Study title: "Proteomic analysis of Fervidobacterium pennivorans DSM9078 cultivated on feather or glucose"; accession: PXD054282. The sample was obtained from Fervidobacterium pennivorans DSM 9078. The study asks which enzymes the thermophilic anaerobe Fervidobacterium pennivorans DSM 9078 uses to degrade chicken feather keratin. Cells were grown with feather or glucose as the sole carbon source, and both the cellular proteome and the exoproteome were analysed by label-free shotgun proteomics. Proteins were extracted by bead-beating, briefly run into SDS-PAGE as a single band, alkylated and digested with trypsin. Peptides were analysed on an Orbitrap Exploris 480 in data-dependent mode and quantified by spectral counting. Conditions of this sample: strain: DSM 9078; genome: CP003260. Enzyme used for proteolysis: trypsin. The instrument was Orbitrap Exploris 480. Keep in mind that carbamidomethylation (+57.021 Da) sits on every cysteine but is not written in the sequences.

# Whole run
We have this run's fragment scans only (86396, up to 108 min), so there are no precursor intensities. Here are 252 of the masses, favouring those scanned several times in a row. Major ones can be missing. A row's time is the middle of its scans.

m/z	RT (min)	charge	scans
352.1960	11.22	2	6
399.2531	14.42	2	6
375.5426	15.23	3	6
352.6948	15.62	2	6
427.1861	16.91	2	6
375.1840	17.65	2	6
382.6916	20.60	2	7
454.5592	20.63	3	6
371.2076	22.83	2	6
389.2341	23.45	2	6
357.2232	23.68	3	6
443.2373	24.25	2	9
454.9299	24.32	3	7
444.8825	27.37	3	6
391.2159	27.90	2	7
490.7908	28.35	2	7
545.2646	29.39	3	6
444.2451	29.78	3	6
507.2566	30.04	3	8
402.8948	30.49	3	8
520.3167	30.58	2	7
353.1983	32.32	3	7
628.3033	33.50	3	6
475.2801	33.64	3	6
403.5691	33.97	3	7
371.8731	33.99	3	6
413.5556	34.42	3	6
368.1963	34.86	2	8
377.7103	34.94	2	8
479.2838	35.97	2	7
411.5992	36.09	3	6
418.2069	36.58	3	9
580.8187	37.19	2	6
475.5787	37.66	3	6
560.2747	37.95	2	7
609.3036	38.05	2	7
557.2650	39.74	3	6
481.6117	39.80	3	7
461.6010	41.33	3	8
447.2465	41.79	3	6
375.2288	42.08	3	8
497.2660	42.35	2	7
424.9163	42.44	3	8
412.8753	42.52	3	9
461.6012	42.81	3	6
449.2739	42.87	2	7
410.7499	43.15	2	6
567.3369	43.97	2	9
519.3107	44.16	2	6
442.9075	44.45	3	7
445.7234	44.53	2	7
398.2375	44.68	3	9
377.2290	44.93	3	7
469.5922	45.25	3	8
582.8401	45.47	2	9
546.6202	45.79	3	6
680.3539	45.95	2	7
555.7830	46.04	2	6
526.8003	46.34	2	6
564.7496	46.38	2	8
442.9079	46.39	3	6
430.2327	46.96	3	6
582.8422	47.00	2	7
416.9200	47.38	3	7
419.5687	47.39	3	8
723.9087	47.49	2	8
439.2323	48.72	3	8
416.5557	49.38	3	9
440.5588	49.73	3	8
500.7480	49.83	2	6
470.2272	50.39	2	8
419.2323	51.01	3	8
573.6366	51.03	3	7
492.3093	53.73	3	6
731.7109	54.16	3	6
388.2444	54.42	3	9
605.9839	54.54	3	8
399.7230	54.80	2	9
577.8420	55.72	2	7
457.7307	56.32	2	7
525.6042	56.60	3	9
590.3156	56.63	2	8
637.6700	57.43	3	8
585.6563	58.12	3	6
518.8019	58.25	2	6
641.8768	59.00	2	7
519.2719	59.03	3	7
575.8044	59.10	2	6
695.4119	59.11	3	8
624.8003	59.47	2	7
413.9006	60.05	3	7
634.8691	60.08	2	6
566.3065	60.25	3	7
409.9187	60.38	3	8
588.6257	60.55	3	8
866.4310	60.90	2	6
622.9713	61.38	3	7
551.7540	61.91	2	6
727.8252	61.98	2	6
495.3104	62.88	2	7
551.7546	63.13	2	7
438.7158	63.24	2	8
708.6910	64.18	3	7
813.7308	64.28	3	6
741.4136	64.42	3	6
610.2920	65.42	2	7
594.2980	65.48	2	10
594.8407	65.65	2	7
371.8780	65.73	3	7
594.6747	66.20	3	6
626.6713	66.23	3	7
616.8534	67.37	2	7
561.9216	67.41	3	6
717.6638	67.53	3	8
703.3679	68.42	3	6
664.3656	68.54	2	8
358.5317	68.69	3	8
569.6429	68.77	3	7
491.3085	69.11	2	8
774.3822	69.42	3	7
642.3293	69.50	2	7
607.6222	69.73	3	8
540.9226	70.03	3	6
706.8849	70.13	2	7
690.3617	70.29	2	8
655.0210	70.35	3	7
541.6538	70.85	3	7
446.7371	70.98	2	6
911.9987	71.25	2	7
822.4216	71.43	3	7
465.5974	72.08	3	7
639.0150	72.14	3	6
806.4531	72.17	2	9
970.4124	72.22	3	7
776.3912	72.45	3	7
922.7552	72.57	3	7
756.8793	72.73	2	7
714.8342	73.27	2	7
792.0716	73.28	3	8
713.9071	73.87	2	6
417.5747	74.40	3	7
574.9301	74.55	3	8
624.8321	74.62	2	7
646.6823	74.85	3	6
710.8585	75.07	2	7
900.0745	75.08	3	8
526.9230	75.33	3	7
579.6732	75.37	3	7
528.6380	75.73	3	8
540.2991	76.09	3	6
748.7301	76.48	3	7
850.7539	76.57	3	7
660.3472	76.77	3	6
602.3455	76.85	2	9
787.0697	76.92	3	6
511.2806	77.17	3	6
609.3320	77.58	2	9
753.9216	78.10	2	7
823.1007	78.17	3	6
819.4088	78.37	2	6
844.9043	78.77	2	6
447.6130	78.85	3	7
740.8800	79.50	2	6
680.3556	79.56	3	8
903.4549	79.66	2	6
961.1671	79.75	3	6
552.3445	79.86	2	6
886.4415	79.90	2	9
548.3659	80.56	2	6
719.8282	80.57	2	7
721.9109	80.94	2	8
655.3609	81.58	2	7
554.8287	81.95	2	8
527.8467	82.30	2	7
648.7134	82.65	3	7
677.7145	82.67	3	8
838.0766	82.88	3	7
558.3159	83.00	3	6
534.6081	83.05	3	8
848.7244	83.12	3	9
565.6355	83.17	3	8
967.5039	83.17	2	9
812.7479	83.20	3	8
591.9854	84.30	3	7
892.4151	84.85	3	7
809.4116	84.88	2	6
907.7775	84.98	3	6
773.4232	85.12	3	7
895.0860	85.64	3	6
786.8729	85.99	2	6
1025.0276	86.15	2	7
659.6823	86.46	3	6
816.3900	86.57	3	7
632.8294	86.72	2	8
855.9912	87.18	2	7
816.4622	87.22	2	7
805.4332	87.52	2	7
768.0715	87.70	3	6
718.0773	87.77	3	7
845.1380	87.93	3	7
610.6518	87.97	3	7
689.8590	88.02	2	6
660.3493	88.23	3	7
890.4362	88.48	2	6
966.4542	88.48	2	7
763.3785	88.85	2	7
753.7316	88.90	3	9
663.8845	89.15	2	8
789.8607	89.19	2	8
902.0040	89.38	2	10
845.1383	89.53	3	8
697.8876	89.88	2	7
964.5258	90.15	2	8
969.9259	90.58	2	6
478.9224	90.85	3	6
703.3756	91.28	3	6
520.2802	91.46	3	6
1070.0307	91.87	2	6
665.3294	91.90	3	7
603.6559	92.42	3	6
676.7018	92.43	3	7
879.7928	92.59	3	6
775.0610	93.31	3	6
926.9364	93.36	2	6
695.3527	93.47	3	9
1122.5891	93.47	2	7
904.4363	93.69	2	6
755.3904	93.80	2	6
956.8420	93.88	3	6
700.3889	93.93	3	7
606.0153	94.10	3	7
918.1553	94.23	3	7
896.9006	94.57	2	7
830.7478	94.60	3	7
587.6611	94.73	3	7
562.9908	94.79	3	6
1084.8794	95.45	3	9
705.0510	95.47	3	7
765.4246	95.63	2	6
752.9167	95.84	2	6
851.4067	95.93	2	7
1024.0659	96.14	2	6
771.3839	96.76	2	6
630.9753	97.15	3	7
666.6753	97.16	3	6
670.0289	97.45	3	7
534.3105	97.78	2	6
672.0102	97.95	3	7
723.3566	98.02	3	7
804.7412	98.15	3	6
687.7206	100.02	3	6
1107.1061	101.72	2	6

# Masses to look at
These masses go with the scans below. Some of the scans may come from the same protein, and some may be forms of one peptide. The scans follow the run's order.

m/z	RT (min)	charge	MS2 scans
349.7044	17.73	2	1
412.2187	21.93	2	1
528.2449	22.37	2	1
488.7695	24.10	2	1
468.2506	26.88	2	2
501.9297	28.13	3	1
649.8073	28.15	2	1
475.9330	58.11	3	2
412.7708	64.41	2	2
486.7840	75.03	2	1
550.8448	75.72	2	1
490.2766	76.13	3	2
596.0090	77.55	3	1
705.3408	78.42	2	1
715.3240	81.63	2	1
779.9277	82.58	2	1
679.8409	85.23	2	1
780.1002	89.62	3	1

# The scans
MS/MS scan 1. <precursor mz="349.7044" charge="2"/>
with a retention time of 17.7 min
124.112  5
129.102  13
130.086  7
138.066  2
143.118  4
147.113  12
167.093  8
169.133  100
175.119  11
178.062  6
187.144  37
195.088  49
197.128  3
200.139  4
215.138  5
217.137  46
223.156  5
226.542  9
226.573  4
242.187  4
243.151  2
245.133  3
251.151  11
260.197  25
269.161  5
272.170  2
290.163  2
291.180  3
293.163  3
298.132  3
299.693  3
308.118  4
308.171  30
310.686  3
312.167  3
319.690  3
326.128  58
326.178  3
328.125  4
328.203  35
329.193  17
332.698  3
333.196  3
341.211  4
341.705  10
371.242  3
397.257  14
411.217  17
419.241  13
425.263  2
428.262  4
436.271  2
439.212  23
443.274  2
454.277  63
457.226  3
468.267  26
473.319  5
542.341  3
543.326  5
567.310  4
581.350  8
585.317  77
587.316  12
Ion assignments: no ion series assigned
Match: no peptide assigned

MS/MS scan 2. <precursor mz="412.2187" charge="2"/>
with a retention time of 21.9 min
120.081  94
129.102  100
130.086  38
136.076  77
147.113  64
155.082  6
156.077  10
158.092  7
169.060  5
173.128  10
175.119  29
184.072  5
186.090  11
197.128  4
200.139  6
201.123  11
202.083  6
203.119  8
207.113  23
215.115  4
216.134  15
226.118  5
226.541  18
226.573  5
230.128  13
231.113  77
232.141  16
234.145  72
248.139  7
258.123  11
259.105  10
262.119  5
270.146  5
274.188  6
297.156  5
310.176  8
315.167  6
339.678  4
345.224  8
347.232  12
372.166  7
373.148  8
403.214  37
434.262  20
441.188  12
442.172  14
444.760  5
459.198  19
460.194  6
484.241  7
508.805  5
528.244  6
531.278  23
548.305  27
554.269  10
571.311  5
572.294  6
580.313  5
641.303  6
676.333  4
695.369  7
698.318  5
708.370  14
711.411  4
Ion assignments: 147.113 [y(1)]; 234.145 [y(2)]; 347.232 [y(3)]; 434.262 [y(4)]; 548.305 [y(5)]; 695.369 [y(6)]; 129.102 [y(1)-18]; 130.086 [y(1)-17]; 216.134 [y(2)-18]; 531.278 [y(5)-17]; 339.678 [y(6)-17^2+]; 258.123 [b(2)-18]; 259.105 [b(2)-17]; 372.166 [b(3)-18]; 373.148 [b(3)-17]; 459.198 [b(4)-18]; 248.139 [a(2)]; 403.214 [prec-18^2+]; 173.128 [internal SL-28]; 184.072 [internal NS-18]; 201.123 [internal SL]; 202.083 [internal NS]; 262.119 [internal FN]; 297.156 [internal NSL-18]; 315.167 [internal NSL]; 120.081 [imm F]
Match: QFNSLSK [99%]
Protein: GLUG domain-containing protein (Ferpe_1573, H9UDP4)

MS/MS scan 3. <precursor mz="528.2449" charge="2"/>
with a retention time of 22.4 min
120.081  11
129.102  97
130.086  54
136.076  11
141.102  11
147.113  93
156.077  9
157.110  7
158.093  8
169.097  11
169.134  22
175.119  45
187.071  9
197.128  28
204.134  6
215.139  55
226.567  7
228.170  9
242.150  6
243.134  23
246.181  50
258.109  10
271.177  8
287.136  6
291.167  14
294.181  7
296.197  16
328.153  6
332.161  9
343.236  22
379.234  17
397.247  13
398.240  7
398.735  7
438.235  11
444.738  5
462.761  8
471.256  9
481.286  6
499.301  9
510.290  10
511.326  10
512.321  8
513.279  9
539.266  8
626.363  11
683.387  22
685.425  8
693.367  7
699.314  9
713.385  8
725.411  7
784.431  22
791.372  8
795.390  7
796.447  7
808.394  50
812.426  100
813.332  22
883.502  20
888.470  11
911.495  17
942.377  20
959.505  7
Ion assignments: 147.113 [y(1)]; 204.134 [y(2)]; 291.167 [y(3)]; 438.235 [y(4)]; 699.314 [y(6)]; 243.134 [b(2)]; 129.102 [y(1)-18]; 130.086 [y(1)-17]; 215.139 [a(2)]; 120.081 [imm F]
Match: IENCTFSGK [99%]
Protein: GLUG domain-containing protein (Ferpe_1573, H9UDP4)

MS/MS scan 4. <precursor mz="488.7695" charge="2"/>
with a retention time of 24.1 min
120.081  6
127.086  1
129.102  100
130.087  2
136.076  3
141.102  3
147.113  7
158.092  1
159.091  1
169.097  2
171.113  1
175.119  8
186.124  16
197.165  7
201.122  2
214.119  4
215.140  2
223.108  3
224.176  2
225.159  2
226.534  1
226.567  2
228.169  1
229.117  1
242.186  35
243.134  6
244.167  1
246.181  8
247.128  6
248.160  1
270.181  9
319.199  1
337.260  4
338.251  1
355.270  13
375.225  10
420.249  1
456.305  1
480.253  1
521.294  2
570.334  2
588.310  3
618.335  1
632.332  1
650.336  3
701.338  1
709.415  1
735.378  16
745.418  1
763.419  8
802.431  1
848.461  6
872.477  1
Ion assignments: 147.113 [y(1)]; 248.160 [y(2)]; 319.199 [y(3)]; 420.249 [y(4)]; 521.294 [y(5)]; 650.336 [y(6)]; 763.419 [y(7)]; 214.119 [b(2)]; 129.102 [y(1)-18]; 130.087 [y(1)-17]; 186.124 [a(2)]; 480.253 [prec-17^2+]
Match: NVLETTATK [90%]
Protein: PLP-dependent enzyme, histidinol-phosphate/aromatic aminotransferase or cobyric acid decarboxylase (Ferpe_1706, H9UE20)

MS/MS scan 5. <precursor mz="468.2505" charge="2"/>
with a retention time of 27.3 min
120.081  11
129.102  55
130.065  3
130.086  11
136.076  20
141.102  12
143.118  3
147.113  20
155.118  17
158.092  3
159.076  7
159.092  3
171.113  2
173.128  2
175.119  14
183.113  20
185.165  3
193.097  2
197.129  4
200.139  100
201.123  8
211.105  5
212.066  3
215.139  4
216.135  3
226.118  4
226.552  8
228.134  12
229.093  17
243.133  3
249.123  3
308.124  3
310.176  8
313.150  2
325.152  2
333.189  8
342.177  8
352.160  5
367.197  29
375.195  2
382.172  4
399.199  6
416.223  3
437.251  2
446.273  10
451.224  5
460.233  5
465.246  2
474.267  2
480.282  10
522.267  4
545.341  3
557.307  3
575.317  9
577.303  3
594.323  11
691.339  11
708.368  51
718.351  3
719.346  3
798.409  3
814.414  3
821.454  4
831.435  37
Ion assignments: 147.113 [y(1)]; 310.176 [y(2)]; 367.197 [y(3)]; 480.282 [y(4)]; 594.323 [y(5)]; 708.368 [y(6)]; 821.454 [y(7)]; 228.134 [b(2)]; 342.177 [b(3)]; 129.102 [y(1)-18]; 130.086 [y(1)-17]; 577.303 [y(5)-17]; 691.339 [y(6)-17]; 211.105 [b(2)-17]; 325.152 [b(3)-17]; 200.139 [a(2)]; 143.118 [internal IG-28]; 171.113 [internal IG]; 229.093 [internal NN]; 399.199 [internal NNIG]; 136.076 [imm Y]
Match: NINNIGYK [99%]
Protein: GLUG domain-containing protein (Ferpe_1573, H9UDP4)

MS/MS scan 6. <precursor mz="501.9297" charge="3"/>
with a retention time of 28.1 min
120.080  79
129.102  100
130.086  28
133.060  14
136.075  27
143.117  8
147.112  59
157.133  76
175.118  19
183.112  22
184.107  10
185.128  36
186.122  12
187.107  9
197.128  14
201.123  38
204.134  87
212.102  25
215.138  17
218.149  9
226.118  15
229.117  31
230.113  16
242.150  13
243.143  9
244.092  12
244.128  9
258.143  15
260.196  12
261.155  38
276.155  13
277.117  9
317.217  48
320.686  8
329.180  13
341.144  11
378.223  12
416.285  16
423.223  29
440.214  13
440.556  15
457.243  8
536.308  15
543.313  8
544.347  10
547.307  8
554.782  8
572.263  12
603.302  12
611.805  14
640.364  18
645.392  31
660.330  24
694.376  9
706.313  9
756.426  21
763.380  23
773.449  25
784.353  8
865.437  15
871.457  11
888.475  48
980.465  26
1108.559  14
Ion assignments: 147.112 [y(1)]; 276.155 [y(2)]; 423.223 [y(3)]; 536.308 [y(4)]; 694.376 [y(6)]; 865.437 [y(8)]; 980.465 [y(9)]; 1108.559 [y(10)]; 554.782 [y(10)^2+]; 611.805 [y(11)^2+]; 660.330 [y(12)^2+]; 440.556 [y(12)^3+]; 185.128 [b(2)]; 129.102 [y(1)-18]; 130.086 [y(1)-17]; 258.143 [y(2)-18]; 440.214 [b(9)-18^2+]; 157.133 [a(2)]; 120.080 [imm F]
Match: IAPNKDGNSAIFEK [99%]
Protein: GLUG domain-containing protein (Ferpe_1573, H9UDP4)
Likely interfering peptide: LDQTQVIGK, 2+, precursor 501.28. Ions: 204.134 [y(2)]; 229.117 [b(2)]; 317.217 [y(3)]; 416.285 [y(4)]; 544.347 [y(5)]; 645.392 [y(6)]; 773.449 [y(7)]; 888.475 [y(8)]

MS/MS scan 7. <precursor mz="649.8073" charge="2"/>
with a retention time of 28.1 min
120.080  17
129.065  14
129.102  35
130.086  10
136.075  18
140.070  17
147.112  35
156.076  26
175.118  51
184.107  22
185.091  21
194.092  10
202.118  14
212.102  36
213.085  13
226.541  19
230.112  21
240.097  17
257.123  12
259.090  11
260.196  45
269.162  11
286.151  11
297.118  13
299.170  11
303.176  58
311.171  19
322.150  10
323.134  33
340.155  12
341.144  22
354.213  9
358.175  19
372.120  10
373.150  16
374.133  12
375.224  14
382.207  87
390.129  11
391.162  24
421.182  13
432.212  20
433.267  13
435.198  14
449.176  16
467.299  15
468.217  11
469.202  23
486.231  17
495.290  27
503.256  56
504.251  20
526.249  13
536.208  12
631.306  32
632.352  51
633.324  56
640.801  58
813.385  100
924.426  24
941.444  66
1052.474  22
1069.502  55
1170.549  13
Ion assignments: 175.118 [y(1)]; 303.176 [y(2)]; 503.256 [y(4)]; 813.385 [y(6)]; 941.444 [y(7)]; 1069.502 [y(8)]; 1170.549 [y(9)]; 230.112 [b(2)]; 358.175 [b(3)]; 486.231 [b(4)]; 286.151 [y(2)-17]; 1052.474 [y(8)-17]; 526.249 [y(8)-18^2+]; 212.102 [b(2)-18]; 213.085 [b(2)-17]; 341.144 [b(3)-17]; 468.217 [b(4)-18]; 469.202 [b(4)-17]; 202.118 [a(2)]; 640.801 [prec-18^2+]; 257.123 [internal QQ]; 120.080 [imm F]; 136.075 [imm Y]
Match: QTQQYFAEQR [99%]
Protein: PLP-dependent enzyme, histidinol-phosphate/aromatic aminotransferase or cobyric acid decarboxylase (Ferpe_1706, H9UE20)

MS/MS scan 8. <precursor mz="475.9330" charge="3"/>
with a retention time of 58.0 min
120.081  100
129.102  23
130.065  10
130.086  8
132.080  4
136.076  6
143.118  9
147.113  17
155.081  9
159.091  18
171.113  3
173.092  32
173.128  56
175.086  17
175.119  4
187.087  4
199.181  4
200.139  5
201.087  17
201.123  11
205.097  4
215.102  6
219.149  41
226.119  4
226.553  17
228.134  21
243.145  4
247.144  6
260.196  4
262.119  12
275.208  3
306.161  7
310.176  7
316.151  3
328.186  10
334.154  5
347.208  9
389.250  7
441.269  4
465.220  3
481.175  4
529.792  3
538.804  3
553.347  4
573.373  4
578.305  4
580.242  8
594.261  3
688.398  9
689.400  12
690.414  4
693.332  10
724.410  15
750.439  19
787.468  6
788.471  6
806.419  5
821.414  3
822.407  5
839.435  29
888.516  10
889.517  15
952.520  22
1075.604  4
Ion assignments: 147.113 [y(1)]; 260.196 [y(2)]; 553.347 [y(5)]; 724.410 [y(7)]; 839.435 [y(8)]; 952.520 [y(9)]; 247.144 [b(2)]; 129.102 [y(1)-18]; 130.086 [y(1)-17]; 822.407 [y(8)-17]; 219.149 [a(2)]; 228.134 [internal GGI]; 262.119 [internal FGG]; 120.081 [imm F]
Match: VFGGILDGNGHVIK [99%]
Protein: GLUG domain-containing protein (Ferpe_1573, H9UDP4)

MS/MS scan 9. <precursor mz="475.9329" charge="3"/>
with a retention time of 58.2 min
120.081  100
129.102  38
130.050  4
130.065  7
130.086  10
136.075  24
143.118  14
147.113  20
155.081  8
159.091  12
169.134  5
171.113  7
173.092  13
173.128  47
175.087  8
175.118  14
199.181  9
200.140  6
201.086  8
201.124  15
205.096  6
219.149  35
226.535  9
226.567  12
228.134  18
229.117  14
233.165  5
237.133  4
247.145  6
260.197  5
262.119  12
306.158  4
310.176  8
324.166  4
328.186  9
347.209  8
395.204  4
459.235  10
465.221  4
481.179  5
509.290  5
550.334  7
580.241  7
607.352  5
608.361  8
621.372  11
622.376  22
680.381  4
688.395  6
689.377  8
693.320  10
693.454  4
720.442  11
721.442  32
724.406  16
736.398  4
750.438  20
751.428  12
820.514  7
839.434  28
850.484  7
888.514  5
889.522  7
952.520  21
Same precursor as scan 8 and at about the same time. Shared peaks include that scan's b(2), y(1), y(2), y(7), y(8) and y(9).
Ion assignments: 147.113 [y(1)]; 260.197 [y(2)]; 724.406 [y(7)]; 839.434 [y(8)]; 952.520 [y(9)]; 247.145 [b(2)]; 129.102 [y(1)-18]; 130.086 [y(1)-17]; 219.149 [a(2)]; 228.134 [internal GGI]; 262.119 [internal FGG]; 120.081 [imm F]
Match: VFGGILDGNGHVIK [90%]
Protein: GLUG domain-containing protein (Ferpe_1573, H9UDP4)

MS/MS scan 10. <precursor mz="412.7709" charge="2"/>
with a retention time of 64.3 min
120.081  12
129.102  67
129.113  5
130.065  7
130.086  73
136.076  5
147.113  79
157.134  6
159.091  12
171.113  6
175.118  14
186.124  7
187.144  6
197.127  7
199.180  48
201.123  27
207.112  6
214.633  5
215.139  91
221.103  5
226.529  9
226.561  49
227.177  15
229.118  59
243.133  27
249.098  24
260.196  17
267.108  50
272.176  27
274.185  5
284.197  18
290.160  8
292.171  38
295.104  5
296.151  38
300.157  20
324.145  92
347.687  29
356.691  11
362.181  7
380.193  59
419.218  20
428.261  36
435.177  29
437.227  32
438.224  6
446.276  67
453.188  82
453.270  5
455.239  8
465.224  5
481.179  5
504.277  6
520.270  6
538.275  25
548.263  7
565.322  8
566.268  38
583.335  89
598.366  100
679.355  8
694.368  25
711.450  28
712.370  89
Ion assignments: 175.118 [y(1)]; 274.185 [y(2)]; 428.261 [y(4)]; 214.633 [y(4)^2+]; 598.366 [y(6)]; 711.450 [y(7)]; 227.177 [b(2)]; 284.197 [b(3)]; 199.180 [a(2)]; 129.113 [imm R]
Match: ILGLPGVR [85%]; else ILGIPGVR [5%]
These differ only by I and L, which have the same mass.
Protein: PLP-dependent enzyme, histidinol-phosphate/aromatic aminotransferase or cobyric acid decarboxylase (Ferpe_1706, H9UE20)

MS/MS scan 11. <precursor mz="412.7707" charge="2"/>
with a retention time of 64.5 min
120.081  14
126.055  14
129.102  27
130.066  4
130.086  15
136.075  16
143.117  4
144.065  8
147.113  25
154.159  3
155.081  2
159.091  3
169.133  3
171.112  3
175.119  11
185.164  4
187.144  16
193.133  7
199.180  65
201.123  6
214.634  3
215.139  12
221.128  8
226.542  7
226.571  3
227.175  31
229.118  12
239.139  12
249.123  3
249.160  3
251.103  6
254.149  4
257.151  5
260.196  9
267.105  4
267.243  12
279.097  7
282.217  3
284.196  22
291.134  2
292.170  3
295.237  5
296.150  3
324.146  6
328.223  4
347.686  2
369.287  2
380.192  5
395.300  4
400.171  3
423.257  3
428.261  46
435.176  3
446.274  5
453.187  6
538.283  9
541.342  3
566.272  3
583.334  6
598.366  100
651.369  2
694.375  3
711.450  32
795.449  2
Same precursor as scan 10 and at about the same time. Shared peaks include scan 10's b(2), b(3), y(1), y(4), y(4)^2+, y(6) and y(7).
Ion assignments: 175.119 [y(1)]; 428.261 [y(4)]; 214.634 [y(4)^2+]; 541.342 [y(5)]; 598.366 [y(6)]; 711.450 [y(7)]; 227.175 [b(2)]; 284.196 [b(3)]; 199.180 [a(2)]; 143.117 [internal LG-28]; 155.081 [internal PG]; 171.112 [internal LG]; 254.149 [internal PGV]
Match: ILGLPGVR [90%]; else ILGIPGVR [5%]
These differ only by I and L, which have the same mass.
Protein: PLP-dependent enzyme, histidinol-phosphate/aromatic aminotransferase or cobyric acid decarboxylase (Ferpe_1706, H9UE20)

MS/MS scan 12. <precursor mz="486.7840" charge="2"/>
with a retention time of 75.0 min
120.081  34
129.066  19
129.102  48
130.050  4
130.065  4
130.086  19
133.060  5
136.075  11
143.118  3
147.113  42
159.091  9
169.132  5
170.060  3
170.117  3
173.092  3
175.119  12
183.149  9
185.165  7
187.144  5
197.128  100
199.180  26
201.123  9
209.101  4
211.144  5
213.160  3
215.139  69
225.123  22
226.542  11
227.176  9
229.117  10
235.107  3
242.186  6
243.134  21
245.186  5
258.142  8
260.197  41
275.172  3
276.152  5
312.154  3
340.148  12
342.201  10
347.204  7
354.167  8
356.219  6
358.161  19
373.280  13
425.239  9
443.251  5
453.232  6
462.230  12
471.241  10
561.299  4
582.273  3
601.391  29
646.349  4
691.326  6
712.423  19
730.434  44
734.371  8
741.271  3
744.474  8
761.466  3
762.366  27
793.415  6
Ion assignments: 147.113 [y(1)]; 260.197 [y(2)]; 373.280 [y(3)]; 601.391 [y(5)]; 730.434 [y(6)]; 243.134 [b(2)]; 129.102 [y(1)-18]; 130.086 [y(1)-17]; 242.186 [y(2)-18]; 712.423 [y(6)-18]; 225.123 [b(2)-18]; 354.167 [b(3)-18]; 582.273 [b(5)-18]; 215.139 [a(2)]; 340.148 [internal ELD-18]; 342.201 [internal LDI]; 356.219 [internal IEL]; 358.161 [internal ELD]; 471.241 [internal IELD]
Match: EIELDILK [90%]
Protein: PLP-dependent enzyme, histidinol-phosphate/aromatic aminotransferase or cobyric acid decarboxylase (Ferpe_1706, H9UE20)

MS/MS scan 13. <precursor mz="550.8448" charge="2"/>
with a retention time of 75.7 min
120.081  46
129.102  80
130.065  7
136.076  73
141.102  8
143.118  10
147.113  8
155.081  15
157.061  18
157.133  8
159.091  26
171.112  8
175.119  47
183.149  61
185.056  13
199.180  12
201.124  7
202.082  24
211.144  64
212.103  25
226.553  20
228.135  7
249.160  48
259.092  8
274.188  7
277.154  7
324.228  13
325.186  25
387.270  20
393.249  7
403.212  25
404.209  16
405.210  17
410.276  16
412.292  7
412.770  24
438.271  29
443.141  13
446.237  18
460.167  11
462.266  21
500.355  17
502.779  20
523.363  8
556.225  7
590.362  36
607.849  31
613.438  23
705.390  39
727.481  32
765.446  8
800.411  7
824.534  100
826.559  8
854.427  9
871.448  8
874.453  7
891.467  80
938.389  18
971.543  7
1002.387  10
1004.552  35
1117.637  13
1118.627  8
Ion assignments: 175.119 [y(1)]; 274.188 [y(2)]; 387.270 [y(3)]; 500.355 [y(4)]; 613.438 [y(5)]; 727.481 [y(6)]; 824.534 [y(7)]; 412.770 [y(7)^2+]; 277.154 [b(2)]; 249.160 [a(2)]; 325.186 [internal PNL]; 438.271 [internal PNLI]; 136.076 [imm Y]
Match: IYPNLILVR [99%]
Protein: PLP-dependent enzyme, histidinol-phosphate/aromatic aminotransferase or cobyric acid decarboxylase (Ferpe_1706, H9UE20)

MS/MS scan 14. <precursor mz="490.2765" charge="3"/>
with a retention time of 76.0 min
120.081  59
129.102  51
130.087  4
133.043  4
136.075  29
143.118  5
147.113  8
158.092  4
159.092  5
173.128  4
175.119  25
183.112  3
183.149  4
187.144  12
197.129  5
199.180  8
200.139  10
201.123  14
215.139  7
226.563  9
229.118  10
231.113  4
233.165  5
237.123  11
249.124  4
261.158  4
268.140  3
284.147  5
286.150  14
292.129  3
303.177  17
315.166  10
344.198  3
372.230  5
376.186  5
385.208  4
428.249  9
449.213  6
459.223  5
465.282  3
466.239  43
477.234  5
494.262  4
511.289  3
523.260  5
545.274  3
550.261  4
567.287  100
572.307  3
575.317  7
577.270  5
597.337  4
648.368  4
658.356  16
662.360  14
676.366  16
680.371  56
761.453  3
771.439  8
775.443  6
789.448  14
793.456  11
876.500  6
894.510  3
Ion assignments: 175.119 [y(1)]; 303.177 [y(2)]; 466.239 [y(3)]; 567.287 [y(4)]; 284.147 [y(4)^2+]; 680.371 [y(5)]; 793.456 [y(6)]; 894.510 [y(7)]; 200.139 [b(2)]; 315.166 [b(3)]; 428.249 [b(4)]; 575.317 [b(5)]; 676.366 [b(6)]; 789.448 [b(7)]; 158.092 [y(1)-17]; 286.150 [y(2)-17]; 449.213 [y(3)-17]; 550.261 [y(4)-17]; 662.360 [y(5)-18]; 775.443 [y(6)-18]; 876.500 [y(7)-18]; 183.112 [b(2)-17]; 658.356 [b(6)-18]; 771.439 [b(7)-18]; 648.368 [a(6)]; 761.453 [a(7)]; 187.144 [internal TL-28]; 197.129 [internal TL-18]; 201.123 [internal DI-28]; 215.139 [internal TL]; 229.118 [internal DI]; 231.113 [internal FT-18]; 233.165 [internal IF-28]; 249.124 [internal FT]; 261.158 [internal IF]; 292.129 [internal YQ]; 376.186 [internal DIF]; 477.234 [internal DIFT]; 120.081 [imm F]; 136.075 [imm Y]
Match: AKDIFTLLTYQR [98%]
Protein: Transcriptional regulator (Ferpe_1022, H9UC88)

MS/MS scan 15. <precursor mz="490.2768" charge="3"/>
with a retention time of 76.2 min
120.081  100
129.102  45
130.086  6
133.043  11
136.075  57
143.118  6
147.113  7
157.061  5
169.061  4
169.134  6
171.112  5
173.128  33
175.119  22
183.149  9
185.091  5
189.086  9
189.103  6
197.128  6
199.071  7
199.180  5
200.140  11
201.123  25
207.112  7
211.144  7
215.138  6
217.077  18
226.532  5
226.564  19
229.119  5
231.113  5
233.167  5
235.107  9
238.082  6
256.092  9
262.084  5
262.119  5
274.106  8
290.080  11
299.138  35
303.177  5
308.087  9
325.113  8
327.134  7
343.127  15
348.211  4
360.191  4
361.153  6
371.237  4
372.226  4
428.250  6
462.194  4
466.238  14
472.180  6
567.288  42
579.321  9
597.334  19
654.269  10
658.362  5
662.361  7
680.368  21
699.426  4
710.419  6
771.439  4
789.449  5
Same precursor as scan 14 and at about the same time. Recurring here: scan 14's b(2), b(4), b(7), y(1), y(2), y(3), y(4) and y(5).
Ion assignments: 175.119 [y(1)]; 303.177 [y(2)]; 466.238 [y(3)]; 567.288 [y(4)]; 680.368 [y(5)]; 200.140 [b(2)]; 428.250 [b(4)]; 789.449 [b(7)]; 662.361 [y(5)-18]; 658.362 [b(6)-18]; 771.439 [b(7)-18]; 120.081 [imm F]; 136.075 [imm Y]
Match: AKDIFTLLTYQR [99%]
Protein: Transcriptional regulator (Ferpe_1022, H9UC88)

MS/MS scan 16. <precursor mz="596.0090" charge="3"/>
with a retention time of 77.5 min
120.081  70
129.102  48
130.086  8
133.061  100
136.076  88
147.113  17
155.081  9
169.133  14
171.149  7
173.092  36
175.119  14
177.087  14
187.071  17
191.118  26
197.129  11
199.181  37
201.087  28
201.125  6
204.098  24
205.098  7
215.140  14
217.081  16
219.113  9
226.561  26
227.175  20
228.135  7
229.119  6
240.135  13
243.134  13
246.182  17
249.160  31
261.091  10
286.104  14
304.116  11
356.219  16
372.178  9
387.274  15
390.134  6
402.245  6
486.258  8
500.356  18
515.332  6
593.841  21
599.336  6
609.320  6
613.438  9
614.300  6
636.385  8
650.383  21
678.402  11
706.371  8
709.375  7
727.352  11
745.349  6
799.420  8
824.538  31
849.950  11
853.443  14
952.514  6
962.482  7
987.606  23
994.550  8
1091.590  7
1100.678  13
Compared with scan 13, this peptide measures about 685.33 Da heavier. Shared peaks include scan 13's y(1), y(3), y(4), y(5) and y(7). Moved by the same mass: that scan's b(2) to 962.482 (b(8) here).
Ion assignments: 175.119 [y(1)]; 387.274 [y(3)]; 500.356 [y(4)]; 613.438 [y(5)]; 824.538 [y(7)]; 987.606 [y(8)]; 1100.678 [y(9)]; 201.087 [b(2)]; 799.420 [b(7)]; 962.482 [b(8)]; 173.092 [a(2)]; 486.258 [internal LDEK]; 136.076 [imm Y]
Match: AELDEKIYPNLILVR [99%]
Protein: PLP-dependent enzyme, histidinol-phosphate/aromatic aminotransferase or cobyric acid decarboxylase (Ferpe_1706, H9UE20)

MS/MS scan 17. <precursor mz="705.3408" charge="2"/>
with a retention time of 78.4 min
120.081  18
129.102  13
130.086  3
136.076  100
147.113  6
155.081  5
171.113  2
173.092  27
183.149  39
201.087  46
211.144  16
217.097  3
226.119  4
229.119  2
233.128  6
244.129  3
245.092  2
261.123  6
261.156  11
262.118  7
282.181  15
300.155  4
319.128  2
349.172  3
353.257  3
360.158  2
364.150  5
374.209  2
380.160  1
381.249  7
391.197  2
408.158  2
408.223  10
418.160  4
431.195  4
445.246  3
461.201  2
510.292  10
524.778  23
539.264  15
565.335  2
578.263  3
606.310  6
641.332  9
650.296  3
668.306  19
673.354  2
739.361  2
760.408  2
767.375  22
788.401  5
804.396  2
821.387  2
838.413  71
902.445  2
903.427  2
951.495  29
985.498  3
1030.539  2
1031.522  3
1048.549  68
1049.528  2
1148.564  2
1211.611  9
Ion assignments: 147.113 [y(1)]; 349.172 [y(3)]; 739.361 [y(6)]; 985.498 [y(8)]; 262.118 [b(2)]; 129.102 [y(1)-18]; 130.086 [y(1)-17]; 244.129 [y(2)-18]; 245.092 [b(2)-17]; 408.158 [b(3)-17]; 391.197 [internal NYI]; 120.081 [imm F]; 136.076 [imm Y]
Match: FNYFVNYISDK [99%]
Protein: GLUG domain-containing protein (Ferpe_1573, H9UDP4)

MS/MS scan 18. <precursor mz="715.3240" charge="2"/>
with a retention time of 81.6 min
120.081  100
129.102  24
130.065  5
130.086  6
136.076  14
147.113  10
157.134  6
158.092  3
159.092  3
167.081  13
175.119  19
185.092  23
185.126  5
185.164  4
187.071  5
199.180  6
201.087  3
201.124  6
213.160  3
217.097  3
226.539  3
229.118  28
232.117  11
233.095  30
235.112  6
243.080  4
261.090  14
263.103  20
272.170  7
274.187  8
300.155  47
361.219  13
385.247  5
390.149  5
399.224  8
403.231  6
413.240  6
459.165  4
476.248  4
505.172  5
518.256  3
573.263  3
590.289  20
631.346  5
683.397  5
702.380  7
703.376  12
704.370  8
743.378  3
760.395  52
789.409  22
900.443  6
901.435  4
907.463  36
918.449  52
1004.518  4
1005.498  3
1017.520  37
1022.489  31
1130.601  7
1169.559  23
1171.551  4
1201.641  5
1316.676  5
Ion assignments: 175.119 [y(1)]; 274.187 [y(2)]; 361.219 [y(3)]; 476.248 [y(4)]; 590.289 [y(5)]; 703.376 [y(6)]; 760.395 [y(7)]; 907.463 [y(8)]; 1022.489 [y(9)]; 1169.559 [y(10)]; 261.090 [b(2)]; 158.092 [y(1)-17]; 573.263 [y(5)-17]; 243.080 [b(2)-18]; 390.149 [b(3)-18]; 505.172 [b(4)-18]; 233.095 [a(2)]; 263.103 [internal FD]; 120.081 [imm F]
Match: EMFDFGINDSVR [99%]
Protein: PLP-dependent enzyme, histidinol-phosphate/aromatic aminotransferase or cobyric acid decarboxylase (Ferpe_1706, H9UE20)
Likely interfering peptide: IDALVESALDEVR, 2+, precursor 715.38. Ions: 229.118 [b(2)]; 300.155 [b(3)]; 403.231 [y(3)]; 413.240 [b(4)]; 518.256 [y(4)]; 631.346 [y(5)]; 702.380 [y(6)]; 789.409 [y(7)]; 918.449 [y(8)]; 1017.520 [y(9)]; 1130.601 [y(10)]; 1201.641 [y(11)]; 1316.676 [y(12)]

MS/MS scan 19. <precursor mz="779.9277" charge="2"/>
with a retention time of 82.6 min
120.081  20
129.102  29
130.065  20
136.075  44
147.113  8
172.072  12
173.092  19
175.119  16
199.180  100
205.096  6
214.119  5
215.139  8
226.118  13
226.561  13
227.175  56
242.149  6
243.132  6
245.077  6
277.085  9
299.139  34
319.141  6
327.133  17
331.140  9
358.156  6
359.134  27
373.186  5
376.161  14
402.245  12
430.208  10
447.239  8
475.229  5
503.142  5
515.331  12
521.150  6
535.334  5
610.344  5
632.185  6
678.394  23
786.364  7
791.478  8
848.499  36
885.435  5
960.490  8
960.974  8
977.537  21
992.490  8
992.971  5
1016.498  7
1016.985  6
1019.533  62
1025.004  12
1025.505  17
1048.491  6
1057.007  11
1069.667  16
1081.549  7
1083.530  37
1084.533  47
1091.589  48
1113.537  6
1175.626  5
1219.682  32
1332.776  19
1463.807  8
Ion assignments: 147.113 [y(1)]; 1069.667 [y(10)]; 535.334 [y(10)^2+]; 327.133 [b(2)]; 129.102 [y(1)-18]; 299.139 [a(2)]; 136.075 [imm Y]
Match: YYYPNTVTILAIK [25%]
Protein: GLUG domain-containing protein (Ferpe_1573, H9UDP4), if the peptide is right
Likely interfering peptide: ILEDEM[+15.9949]EMLKNEGLYINIR, 3+, precursor 780.39. Ions: 175.119 [y(1)]; 227.175 [b(2)]; 402.245 [y(3)]; 515.331 [y(4)]; 678.394 [y(5)]; 791.478 [y(6)]; 848.499 [y(7)]; 977.537 [y(8)]; 1091.589 [y(9)]; 1219.682 [y(10)]; 1463.807 [y(12)]

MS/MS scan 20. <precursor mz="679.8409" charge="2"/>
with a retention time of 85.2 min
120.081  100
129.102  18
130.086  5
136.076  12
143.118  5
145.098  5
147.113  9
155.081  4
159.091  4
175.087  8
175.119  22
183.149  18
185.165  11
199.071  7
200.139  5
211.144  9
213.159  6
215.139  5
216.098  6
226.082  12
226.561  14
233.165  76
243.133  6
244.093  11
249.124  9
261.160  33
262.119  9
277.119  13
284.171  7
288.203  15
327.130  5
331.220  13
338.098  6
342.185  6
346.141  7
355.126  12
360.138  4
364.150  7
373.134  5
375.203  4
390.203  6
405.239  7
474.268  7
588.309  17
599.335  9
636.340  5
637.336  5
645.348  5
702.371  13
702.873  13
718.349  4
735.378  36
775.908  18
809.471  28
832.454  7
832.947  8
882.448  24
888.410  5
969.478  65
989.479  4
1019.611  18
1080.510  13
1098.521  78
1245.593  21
Ion assignments: 175.119 [y(1)]; 288.203 [y(2)]; 474.268 [y(4)]; 588.309 [y(5)]; 735.378 [y(6)]; 882.448 [y(7)]; 969.478 [y(8)]; 1098.521 [y(9)]; 1245.593 [y(10)]; 261.160 [b(2)]; 390.203 [b(3)]; 718.349 [y(6)-17]; 1080.510 [y(9)-18]; 233.165 [a(2)]; 215.139 [internal EI-28]; 243.133 [internal EI]; 249.124 [internal FE-28]; 262.119 [internal FN]; 277.119 [internal FE]; 346.141 [internal FES-18]; 364.150 [internal FES]; 120.081 [imm F]
Match: IFESFFNGEIR [99%]
Protein: GLUG domain-containing protein (Ferpe_1573, H9UDP4)

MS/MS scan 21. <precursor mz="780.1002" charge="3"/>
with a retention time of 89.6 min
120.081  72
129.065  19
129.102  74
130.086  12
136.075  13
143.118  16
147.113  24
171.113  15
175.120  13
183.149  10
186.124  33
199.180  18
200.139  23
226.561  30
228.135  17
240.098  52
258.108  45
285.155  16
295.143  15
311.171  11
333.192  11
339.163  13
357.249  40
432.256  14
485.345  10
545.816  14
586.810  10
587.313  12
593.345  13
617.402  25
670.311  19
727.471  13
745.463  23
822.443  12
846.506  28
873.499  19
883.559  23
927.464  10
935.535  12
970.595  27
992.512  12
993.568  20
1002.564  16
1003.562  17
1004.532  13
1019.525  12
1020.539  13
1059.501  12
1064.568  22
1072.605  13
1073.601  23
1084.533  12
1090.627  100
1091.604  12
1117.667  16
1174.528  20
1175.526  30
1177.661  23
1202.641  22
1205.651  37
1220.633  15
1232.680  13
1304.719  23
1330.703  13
Ion assignments: 147.113 [y(1)]; 357.249 [y(3)]; 485.345 [y(4)]; 727.471 [y(6)]; 883.559 [y(8)]; 970.595 [y(9)]; 1117.667 [y(10)]; 1232.680 [y(11)]; 186.124 [b(2)]; 333.192 [b(3)]; 593.345 [b(5)]; 992.512 [b(9)]; 1220.633 [b(11)]; 129.102 [y(1)-18]; 130.086 [y(1)-17]; 285.155 [internal LGN]; 120.081 [imm F]
Match: GKFFILGNDLDFSGVELKPIK with an M+1 precursor [99%]
Protein: GLUG domain-containing protein (Ferpe_1573, H9UDP4)

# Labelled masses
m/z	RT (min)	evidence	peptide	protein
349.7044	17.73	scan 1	unknown	-
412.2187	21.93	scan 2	QFNSLSK	GLUG domain-containing protein (H9UDP4)
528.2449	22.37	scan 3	IENCTFSGK	GLUG domain-containing protein (H9UDP4)
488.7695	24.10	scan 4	NVLETTATK	PLP-dependent enzyme, histidinol-phosphate/aromatic aminotransferase or cobyric acid decarboxylase (H9UE20)
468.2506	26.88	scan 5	NINNIGYK	GLUG domain-containing protein (H9UDP4)
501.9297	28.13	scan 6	IAPNKDGNSAIFEK	GLUG domain-containing protein (H9UDP4)
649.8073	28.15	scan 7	QTQQYFAEQR	PLP-dependent enzyme, histidinol-phosphate/aromatic aminotransferase or cobyric acid decarboxylase (H9UE20)
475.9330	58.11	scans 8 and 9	VFGGILDGNGHVIK	GLUG domain-containing protein (H9UDP4)
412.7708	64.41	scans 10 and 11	ILGLPGVR	PLP-dependent enzyme, histidinol-phosphate/aromatic aminotransferase or cobyric acid decarboxylase (H9UE20)
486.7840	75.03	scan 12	EIELDILK	PLP-dependent enzyme, histidinol-phosphate/aromatic aminotransferase or cobyric acid decarboxylase (H9UE20)
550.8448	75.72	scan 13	IYPNLILVR	PLP-dependent enzyme, histidinol-phosphate/aromatic aminotransferase or cobyric acid decarboxylase (H9UE20)
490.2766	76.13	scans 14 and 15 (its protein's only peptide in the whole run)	AKDIFTLLTYQR	Transcriptional regulator (H9UC88) (rests on one peptide)
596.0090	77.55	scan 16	AELDEKIYPNLILVR	PLP-dependent enzyme, histidinol-phosphate/aromatic aminotransferase or cobyric acid decarboxylase (H9UE20)
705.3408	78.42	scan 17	FNYFVNYISDK	GLUG domain-containing protein (H9UDP4)
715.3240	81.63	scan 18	EMFDFGINDSVR	PLP-dependent enzyme, histidinol-phosphate/aromatic aminotransferase or cobyric acid decarboxylase (H9UE20)
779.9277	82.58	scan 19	YYYPNTVTILAIK (only a guess)	GLUG domain-containing protein (H9UDP4), if the peptide is right
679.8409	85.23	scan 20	IFESFFNGEIR	GLUG domain-containing protein (H9UDP4)
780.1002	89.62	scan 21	GKFFILGNDLDFSGVELKPIK with an M+1 precursor	GLUG domain-containing protein (H9UDP4)

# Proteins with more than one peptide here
- Scans 2, 3, 5, 6, 8, 9, 17, 20 and 21: 8 peptides of GLUG domain-containing protein (Ferpe_1573, H9UDP4). These scans cover residues 45-51, 56-90, 94-107, 188-196, 337-347, 376-383 and 406-416 of its 472 residues. Scan 19 may belong here too.
- Scans 4, 7, 10, 11, 12, 13, 16 and 18: 7 peptides of PLP-dependent enzyme, histidinol-phosphate/aromatic aminotransferase or cobyric acid decarboxylase (Ferpe_1706, H9UE20). These scans cover residues 120-136, 193-207, 212-219, 265-274 and 313-324 of its 349 residues.